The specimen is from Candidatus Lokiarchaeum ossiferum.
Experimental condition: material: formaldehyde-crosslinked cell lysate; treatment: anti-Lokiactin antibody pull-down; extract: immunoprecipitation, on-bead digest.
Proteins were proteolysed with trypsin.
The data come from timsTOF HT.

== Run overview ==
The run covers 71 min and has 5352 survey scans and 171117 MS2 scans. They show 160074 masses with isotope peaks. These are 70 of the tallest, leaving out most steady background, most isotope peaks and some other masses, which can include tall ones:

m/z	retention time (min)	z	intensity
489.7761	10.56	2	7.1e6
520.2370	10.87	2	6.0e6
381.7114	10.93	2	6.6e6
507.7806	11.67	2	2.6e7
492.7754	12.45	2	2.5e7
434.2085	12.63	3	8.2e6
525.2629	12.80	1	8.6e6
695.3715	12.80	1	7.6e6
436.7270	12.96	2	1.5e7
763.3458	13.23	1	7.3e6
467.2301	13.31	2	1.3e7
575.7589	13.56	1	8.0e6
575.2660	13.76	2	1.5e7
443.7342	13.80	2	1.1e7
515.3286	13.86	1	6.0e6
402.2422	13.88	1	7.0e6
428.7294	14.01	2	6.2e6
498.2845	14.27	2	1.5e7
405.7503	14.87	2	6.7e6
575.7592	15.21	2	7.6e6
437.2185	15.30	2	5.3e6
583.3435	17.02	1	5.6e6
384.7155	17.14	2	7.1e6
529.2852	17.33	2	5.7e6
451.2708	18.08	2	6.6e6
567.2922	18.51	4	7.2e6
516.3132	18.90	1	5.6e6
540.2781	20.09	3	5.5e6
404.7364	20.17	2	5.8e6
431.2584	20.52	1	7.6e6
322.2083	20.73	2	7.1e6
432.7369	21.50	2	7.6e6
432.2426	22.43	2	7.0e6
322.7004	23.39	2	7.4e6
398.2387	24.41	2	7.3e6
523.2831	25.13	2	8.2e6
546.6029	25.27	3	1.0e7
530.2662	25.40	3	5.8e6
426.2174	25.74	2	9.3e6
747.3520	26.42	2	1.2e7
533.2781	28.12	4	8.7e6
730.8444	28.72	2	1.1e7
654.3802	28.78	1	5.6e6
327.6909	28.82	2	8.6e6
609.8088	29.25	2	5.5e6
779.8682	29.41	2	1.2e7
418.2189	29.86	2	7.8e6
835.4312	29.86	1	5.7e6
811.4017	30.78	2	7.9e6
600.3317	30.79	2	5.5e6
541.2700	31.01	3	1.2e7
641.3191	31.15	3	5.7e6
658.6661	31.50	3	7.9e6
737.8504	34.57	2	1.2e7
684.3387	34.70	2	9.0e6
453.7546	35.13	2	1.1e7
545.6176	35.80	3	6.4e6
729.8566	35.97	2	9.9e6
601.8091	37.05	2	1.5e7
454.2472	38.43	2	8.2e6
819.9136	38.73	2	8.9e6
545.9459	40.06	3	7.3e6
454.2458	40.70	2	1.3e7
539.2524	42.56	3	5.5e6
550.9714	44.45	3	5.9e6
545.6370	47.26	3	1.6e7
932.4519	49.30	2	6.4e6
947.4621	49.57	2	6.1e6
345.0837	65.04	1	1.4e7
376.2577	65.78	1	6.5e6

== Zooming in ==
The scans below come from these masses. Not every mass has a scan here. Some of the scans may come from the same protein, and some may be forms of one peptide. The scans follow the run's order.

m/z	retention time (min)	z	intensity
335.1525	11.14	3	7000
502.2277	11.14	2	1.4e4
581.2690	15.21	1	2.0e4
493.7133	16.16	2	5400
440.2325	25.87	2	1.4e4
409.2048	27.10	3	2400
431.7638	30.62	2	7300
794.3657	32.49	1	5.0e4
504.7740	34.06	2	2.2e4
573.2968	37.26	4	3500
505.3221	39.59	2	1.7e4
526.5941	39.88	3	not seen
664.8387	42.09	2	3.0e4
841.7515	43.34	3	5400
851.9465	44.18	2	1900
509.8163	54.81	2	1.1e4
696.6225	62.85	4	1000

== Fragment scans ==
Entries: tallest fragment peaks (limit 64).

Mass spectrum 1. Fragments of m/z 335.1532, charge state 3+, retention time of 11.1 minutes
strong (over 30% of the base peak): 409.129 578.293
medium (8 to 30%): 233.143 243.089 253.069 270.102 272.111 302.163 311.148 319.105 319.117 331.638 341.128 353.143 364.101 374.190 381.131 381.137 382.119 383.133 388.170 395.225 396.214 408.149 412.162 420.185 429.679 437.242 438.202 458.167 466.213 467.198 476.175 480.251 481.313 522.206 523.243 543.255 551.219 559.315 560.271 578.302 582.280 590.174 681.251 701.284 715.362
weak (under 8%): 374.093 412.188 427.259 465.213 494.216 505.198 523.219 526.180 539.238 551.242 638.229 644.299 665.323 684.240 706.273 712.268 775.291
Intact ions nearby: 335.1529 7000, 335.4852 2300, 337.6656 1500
Call: QC[+57.0215]HIC[+57.0215]GTK
P(correct): 90%
Source protein: Phospholipase D-like domain-containing protein (NEF87_000212, A0ABY6HNF3)
Ions assigned: 319.105 -> internal C[+57.0215]GT, 341.128 -> b5-H2O++, 408.149 -> b3-H2O, 409.129 -> b3-NH3, 429.679 -> y7-NH3++, 438.202 -> y7++, 465.213 -> y4, 522.206 -> b4-NH3, 539.238 -> b4, 578.293 -> y5, 681.251 -> b5-H2O, 715.362 -> y6

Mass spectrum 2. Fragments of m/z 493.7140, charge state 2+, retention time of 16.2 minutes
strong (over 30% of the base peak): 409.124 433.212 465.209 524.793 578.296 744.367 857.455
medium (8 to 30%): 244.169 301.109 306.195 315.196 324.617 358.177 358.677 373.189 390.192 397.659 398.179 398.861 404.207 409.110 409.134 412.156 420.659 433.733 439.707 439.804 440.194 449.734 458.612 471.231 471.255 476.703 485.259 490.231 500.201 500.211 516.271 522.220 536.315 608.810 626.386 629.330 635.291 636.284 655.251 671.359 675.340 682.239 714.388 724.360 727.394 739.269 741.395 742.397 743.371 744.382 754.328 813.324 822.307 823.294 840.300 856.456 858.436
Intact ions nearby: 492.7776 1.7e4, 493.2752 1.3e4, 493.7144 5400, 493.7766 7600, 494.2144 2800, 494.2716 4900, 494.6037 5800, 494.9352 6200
Relative to scan 1, this peptide measures about 17.02 Da lighter. Recurring here: that scan's y4 and y5. Moved by the same mass: scan 1's b4 to 522.220.
Call: [-17.0265]-QC[+57.0215]HIC[+57.0215]GTK
P(correct): 99%
Source protein: Phospholipase D-like domain-containing protein (NEF87_000212, A0ABY6HNF3)
Ions assigned: 358.177 -> y6++, 409.124 -> b3, 420.659 -> b7++, 465.209 -> y4, 522.220 -> b4, 578.296 -> y5, 682.239 -> b5, 739.269 -> b6, 822.307 -> b7-H2O, 823.294 -> b7-NH3, 840.300 -> b7

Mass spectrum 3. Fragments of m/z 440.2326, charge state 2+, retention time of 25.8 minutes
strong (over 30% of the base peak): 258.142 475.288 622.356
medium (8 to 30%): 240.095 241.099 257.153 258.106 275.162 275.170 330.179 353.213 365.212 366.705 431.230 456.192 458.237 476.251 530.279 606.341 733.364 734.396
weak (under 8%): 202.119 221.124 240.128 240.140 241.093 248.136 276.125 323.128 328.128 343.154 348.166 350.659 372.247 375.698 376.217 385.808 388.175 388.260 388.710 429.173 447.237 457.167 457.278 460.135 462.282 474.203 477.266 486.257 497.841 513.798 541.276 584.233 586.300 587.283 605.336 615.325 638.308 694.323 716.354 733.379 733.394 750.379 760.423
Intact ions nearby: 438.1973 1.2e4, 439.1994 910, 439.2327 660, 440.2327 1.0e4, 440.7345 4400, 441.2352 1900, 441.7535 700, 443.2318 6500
Call: EQFSIQK
P(correct): 75%
Source protein: Phospholipase D-like domain-containing protein (NEF87_000212, A0ABY6HNF3), if the peptide is right
Ions assigned: 240.095 -> b2-H2O, 258.106 -> b2, 258.142 -> y2-NH3, 275.170 -> y2, 366.705 -> y6-H2O++, 388.260 -> y3, 431.230 -> prec-H2O++, 457.278 -> y4-H2O, 474.203 -> b4-H2O, 475.288 -> y4, 476.251 -> internal QFSI, 587.283 -> b5-H2O, 605.336 -> y5-NH3, 622.356 -> y5, 733.364 -> b6, 733.394 -> y6-NH3

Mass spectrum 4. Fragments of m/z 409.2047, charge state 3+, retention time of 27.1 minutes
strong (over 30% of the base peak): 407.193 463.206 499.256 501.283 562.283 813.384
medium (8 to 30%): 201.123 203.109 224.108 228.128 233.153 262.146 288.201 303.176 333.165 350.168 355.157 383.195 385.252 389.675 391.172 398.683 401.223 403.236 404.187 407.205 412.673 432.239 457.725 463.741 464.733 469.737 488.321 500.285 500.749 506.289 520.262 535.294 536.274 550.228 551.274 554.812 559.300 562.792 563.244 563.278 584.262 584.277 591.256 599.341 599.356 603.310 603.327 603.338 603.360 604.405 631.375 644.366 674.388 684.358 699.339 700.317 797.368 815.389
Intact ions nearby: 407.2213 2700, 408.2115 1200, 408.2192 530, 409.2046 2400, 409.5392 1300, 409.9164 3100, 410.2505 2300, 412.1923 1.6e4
Call: DLAINHVC[+57.0215]QR
P(correct): 99%
Source protein: RNA polymerase-associated protein RapA (NEF87_000478, A0ABY6HLL0)
Ions assigned: 201.123 -> a2, 303.176 -> y2, 350.168 -> y5++, 398.683 -> y6-NH3++, 407.193 -> y6++, 463.206 -> y3, 463.741 -> y7++, 499.256 -> y8++, 562.283 -> y4, 699.339 -> y5, 813.384 -> y6

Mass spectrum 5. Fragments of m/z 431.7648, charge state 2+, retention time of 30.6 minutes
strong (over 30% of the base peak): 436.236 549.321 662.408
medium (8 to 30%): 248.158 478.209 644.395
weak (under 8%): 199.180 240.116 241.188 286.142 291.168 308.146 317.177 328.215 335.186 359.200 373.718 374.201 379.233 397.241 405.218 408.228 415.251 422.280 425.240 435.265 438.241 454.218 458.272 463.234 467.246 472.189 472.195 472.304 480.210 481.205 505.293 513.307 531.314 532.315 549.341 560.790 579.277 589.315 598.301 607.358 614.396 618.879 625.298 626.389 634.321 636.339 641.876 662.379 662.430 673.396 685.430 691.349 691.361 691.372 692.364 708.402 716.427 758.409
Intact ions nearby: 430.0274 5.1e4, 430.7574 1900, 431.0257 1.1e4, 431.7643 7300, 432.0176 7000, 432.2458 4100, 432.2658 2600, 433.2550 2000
Call: SILLTSTK
P(correct): 99%
Source protein: DRTGG domain-containing protein (NEF87_001707, A0ABY6HPJ4)
Ions assigned: 248.158 -> y2, 317.177 -> y3-H2O, 335.186 -> y3, 415.251 -> internal LLTS, 436.236 -> y4, 531.314 -> y5-H2O, 549.321 -> y5, 644.395 -> y6-H2O, 662.408 -> y6, 716.427 -> b7

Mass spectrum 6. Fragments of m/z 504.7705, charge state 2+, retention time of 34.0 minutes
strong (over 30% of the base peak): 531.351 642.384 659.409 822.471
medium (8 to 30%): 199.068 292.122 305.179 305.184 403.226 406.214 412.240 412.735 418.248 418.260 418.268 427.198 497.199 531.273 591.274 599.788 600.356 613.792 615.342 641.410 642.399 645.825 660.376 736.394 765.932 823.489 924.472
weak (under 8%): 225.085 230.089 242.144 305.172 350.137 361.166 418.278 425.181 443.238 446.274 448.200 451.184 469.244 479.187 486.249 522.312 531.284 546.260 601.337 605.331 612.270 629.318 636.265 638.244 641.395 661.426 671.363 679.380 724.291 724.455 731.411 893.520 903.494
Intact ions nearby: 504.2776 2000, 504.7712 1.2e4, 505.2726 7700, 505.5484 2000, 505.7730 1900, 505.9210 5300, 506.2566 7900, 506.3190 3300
Call: DAYQIISAK
P(correct): 99%
Source protein: DRTGG domain-containing protein (NEF87_001707, A0ABY6HPJ4)
Ions assigned: 305.184 -> y3, 350.137 -> b3, 403.226 -> y7-NH3++, 418.268 -> y4, 531.351 -> y5, 591.274 -> b5, 641.395 -> y6-H2O, 642.384 -> y6-NH3, 659.409 -> y6, 822.471 -> y7, 893.520 -> y8

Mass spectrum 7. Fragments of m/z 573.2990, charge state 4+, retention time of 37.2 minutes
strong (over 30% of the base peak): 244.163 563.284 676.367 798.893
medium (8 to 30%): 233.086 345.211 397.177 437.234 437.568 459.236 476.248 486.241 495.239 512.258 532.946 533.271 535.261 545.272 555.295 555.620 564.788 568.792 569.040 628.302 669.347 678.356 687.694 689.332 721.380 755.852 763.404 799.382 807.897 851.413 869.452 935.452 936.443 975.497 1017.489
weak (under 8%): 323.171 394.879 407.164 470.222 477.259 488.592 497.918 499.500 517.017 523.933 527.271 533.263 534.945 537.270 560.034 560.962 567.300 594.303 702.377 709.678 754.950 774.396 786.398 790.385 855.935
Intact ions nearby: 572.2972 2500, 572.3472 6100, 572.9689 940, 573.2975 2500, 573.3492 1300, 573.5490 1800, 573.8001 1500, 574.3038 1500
Call: ETGHKPGYFKPIGDSLSMTPK
P(correct): 90%
Source protein: DRTGG domain-containing protein (NEF87_001707, A0ABY6HPJ4)
Ions assigned: 244.163 -> y2, 345.211 -> y3, 407.164 -> b4-H2O, 470.222 -> internal PIGDS, 476.248 -> y4, 535.261 -> b5-H2O, 545.272 -> y5-H2O, 563.284 -> y5, 564.788 -> b10-NH3++, 568.792 -> prec-H2O++++, 569.040 -> prec-NH3++++, 669.347 -> b12-H2O++, 676.367 -> y6, 678.356 -> b12++, 689.332 -> b7-H2O, 702.377 -> y13-NH3++, 763.404 -> y7, 798.893 -> b15-H2O++, 799.382 -> b15-NH3++, 807.897 -> b15++, 855.935 -> b16-NH3++, 869.452 -> y16++, 935.452 -> y9, 1017.489 -> b9

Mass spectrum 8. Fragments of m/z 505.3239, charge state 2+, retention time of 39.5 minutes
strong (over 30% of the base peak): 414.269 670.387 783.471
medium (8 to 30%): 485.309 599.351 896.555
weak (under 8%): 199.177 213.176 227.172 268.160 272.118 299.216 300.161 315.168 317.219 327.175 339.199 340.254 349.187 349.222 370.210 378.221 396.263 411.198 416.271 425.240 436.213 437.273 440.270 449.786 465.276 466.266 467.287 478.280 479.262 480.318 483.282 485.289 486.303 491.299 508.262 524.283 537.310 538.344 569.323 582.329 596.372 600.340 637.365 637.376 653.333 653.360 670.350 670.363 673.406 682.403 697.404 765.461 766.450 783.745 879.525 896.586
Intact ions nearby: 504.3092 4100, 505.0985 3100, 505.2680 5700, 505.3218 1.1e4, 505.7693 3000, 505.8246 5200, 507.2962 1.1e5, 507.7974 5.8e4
Call: ILIANAPGLK
P(correct): 99%
Source protein: Phospholipase D-like domain-containing protein (NEF87_000212, A0ABY6HNF3)
Ions assigned: 199.177 -> a2, 227.172 -> b2, 317.219 -> y3, 340.254 -> b3, 370.210 -> internal IANA, 396.263 -> y4-H2O, 414.269 -> y4, 440.270 -> y9-NH3++, 485.309 -> y5, 582.329 -> y6-NH3, 596.372 -> b6, 599.351 -> y6, 653.360 -> y7-NH3, 670.387 -> y7, 766.450 -> y8-NH3, 783.471 -> y8, 879.525 -> y9-NH3, 896.555 -> y9

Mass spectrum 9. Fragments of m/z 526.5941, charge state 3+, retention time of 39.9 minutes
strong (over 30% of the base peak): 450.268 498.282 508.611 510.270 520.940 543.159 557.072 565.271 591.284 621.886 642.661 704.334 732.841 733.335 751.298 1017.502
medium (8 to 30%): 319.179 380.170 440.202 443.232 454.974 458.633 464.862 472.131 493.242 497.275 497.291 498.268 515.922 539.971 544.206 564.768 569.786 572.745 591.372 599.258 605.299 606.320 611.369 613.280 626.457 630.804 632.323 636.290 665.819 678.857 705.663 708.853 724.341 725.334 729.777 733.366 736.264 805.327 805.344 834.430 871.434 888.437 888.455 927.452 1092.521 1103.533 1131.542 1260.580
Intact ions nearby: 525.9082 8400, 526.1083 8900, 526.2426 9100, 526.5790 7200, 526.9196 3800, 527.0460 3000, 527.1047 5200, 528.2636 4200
Call: IGFDQEDYLNVHK
P(correct): 99%
Source protein: Condensation domain-containing protein (NEF87_000645, A0ABY6HLV5)
Ions assigned: 497.291 -> y4, 564.768 -> y9-NH3++, 630.804 -> y10++, 704.334 -> y11++, 724.341 -> y12-NH3++, 732.841 -> y12++, 805.344 -> b7, 871.434 -> y7-NH3, 888.455 -> y7, 1017.502 -> y8, 1260.580 -> y10

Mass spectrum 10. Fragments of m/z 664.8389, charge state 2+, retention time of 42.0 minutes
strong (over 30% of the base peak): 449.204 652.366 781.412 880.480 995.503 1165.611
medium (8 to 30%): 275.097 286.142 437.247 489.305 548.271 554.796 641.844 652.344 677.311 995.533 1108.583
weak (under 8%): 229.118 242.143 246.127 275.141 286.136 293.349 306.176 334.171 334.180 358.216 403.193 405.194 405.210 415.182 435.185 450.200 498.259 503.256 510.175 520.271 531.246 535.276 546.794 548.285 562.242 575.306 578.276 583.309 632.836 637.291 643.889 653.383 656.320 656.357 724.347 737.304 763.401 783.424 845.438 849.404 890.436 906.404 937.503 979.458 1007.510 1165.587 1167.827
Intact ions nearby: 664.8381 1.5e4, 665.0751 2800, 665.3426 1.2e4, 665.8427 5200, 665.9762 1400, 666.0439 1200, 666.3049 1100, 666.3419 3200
Call: YGLDVEYTQIK
P(correct): 99%
Source protein: Phospholipase D-like domain-containing protein (NEF87_000212, A0ABY6HNF3)
Ions assigned: 229.118 -> internal LD, 286.142 -> internal GLD, 306.176 -> a3, 334.180 -> b3, 449.204 -> b4, 489.305 -> y4, 498.259 -> y8++, 548.271 -> b5, 554.796 -> y9++, 583.309 -> y10++, 652.366 -> y5, 656.320 -> prec-NH3++, 677.311 -> b6, 763.401 -> y6-H2O, 781.412 -> y6, 880.480 -> y7, 995.503 -> y8, 1108.583 -> y9, 1165.611 -> y10

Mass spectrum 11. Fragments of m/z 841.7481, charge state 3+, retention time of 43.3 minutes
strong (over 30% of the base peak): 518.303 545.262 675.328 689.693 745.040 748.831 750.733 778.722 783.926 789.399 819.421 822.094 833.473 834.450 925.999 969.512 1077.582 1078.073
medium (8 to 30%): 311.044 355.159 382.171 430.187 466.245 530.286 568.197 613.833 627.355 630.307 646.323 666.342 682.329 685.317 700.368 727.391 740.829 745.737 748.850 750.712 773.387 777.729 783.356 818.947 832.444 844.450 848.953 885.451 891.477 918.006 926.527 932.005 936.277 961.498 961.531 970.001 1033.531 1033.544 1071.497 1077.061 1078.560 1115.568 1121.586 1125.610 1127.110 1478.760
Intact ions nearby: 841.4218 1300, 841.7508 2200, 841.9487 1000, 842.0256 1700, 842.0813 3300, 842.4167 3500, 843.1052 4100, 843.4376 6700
Call: none found

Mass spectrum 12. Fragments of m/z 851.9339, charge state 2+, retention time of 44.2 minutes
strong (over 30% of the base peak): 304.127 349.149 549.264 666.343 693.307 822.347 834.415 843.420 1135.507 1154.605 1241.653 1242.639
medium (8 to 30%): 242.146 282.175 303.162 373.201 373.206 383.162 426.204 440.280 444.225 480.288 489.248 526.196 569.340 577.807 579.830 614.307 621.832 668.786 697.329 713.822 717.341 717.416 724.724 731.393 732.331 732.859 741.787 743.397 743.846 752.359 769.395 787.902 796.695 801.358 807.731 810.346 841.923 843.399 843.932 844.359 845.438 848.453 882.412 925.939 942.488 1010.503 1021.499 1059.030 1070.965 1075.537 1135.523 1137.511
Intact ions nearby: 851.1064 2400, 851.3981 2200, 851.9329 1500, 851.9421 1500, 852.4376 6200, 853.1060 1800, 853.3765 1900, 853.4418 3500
Call: FNSISPGGILESQPEK
P(correct): 90%
Source protein: Flagellin modification protein A (NEF87_004342, A0ABY6HYX1)
Ions assigned: 349.149 -> b3, 373.206 -> y3, 444.225 -> b4-H2O, 549.264 -> b5, 577.807 -> y11++, 717.341 -> y6, 769.395 -> y15-H2O++, 843.420 -> prec-NH3++, 1154.605 -> y11, 1241.653 -> y12

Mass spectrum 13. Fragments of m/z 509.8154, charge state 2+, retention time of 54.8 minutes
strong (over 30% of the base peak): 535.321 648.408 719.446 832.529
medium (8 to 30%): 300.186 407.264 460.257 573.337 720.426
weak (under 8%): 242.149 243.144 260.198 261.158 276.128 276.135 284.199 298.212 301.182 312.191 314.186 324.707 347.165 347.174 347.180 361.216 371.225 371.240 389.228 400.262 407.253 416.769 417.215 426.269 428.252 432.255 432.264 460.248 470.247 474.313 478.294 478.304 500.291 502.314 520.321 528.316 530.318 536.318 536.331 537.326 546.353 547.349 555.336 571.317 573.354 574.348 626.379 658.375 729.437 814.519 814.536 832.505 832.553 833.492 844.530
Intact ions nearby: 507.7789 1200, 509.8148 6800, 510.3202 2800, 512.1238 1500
Call: SVIAIGAFLK
P(correct): 99%
Source protein: DRTGG domain-containing protein (NEF87_001707, A0ABY6HPJ4)
Ions assigned: 242.149 -> internal AIG, 260.198 -> y2, 261.158 -> internal FL, 276.135 -> internal GAF, 284.199 -> internal VIA, 298.212 -> internal IAI, 300.186 -> b3, 324.707 -> y6++, 371.225 -> b4, 407.264 -> y3, 416.769 -> y8++, 478.304 -> y4, 535.321 -> y5, 648.408 -> y6, 719.446 -> y7, 832.529 -> y8

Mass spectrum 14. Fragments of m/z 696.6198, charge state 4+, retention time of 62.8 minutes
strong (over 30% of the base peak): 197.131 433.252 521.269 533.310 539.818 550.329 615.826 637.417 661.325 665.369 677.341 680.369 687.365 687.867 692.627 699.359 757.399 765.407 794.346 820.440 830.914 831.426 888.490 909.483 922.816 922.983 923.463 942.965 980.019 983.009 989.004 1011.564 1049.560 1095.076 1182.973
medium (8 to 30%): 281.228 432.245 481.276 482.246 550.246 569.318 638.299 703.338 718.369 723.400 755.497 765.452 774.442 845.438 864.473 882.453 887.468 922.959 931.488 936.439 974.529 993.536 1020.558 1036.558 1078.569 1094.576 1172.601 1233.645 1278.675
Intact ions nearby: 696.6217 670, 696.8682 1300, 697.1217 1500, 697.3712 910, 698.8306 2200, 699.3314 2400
Call: QLEKPTIAEIMEAVHGNLISGEYIK
P(correct): 90%
Source protein: DRTGG domain-containing protein (NEF87_001707, A0ABY6HPJ4)
Ions assigned: 432.245 -> b8-H2O++, 481.276 -> b4-H2O, 615.826 -> y11++, 665.369 -> y12++, 680.369 -> b6-NH3, 765.407 -> y14++, 830.914 -> y15++, 864.473 -> b8-NH3, 887.468 -> y16++, 922.959 -> b17-NH3++, 923.463 -> b17-NH3++ isotope, 931.488 -> b17++, 942.965 -> y17-H2O++, 993.536 -> b9-NH3, 1036.558 -> y9, 1094.576 -> y20++, 1172.601 -> b22-NH3++

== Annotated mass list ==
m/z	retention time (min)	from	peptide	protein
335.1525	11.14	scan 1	QC[+57.0215]HIC[+57.0215]GTK	Phospholipase D-like domain-containing protein (A0ABY6HNF3)
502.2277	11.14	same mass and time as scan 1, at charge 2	QC[+57.0215]HIC[+57.0215]GTK	Phospholipase D-like domain-containing protein (A0ABY6HNF3)
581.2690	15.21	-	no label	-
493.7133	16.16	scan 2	[-17.0265]-QC[+57.0215]HIC[+57.0215]GTK	Phospholipase D-like domain-containing protein (A0ABY6HNF3)
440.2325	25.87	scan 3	EQFSIQK (uncertain)	Phospholipase D-like domain-containing protein (A0ABY6HNF3), if the peptide is right
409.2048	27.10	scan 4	DLAINHVC[+57.0215]QR	RNA polymerase-associated protein RapA (A0ABY6HLL0)
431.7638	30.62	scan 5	SILLTSTK	DRTGG domain-containing protein (A0ABY6HPJ4)
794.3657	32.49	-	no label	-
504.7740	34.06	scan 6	DAYQIISAK	DRTGG domain-containing protein (A0ABY6HPJ4)
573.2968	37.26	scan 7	ETGHKPGYFKPIGDSLSMTPK	DRTGG domain-containing protein (A0ABY6HPJ4)
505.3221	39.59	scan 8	ILIANAPGLK	Phospholipase D-like domain-containing protein (A0ABY6HNF3)
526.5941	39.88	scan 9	IGFDQEDYLNVHK	Condensation domain-containing protein (A0ABY6HLV5)
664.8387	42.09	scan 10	YGLDVEYTQIK	Phospholipase D-like domain-containing protein (A0ABY6HNF3)
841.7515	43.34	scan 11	no label	-
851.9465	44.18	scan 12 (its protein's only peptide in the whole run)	FNSISPGGILESQPEK	Flagellin modification protein A (A0ABY6HYX1) (rests on one peptide)
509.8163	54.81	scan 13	SVIAIGAFLK	DRTGG domain-containing protein (A0ABY6HPJ4)
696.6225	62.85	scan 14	QLEKPTIAEIMEAVHGNLISGEYIK	DRTGG domain-containing protein (A0ABY6HPJ4)

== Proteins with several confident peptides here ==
- Scans 1, 2, 8 and 10: 3 peptides of Phospholipase D-like domain-containing protein (NEF87_000212, A0ABY6HNF3). These scans cover residues 196-205, 223-233 and 276-283 of its 301 residues. Scan 3 may belong here too.
- Scans 5, 6, 7, 13 and 14: 5 peptides of DRTGG domain-containing protein (NEF87_001707, A0ABY6HPJ4). These scans cover residues 24-31, 37-46, 49-69, 120-128 and 230-254 of its 373 residues.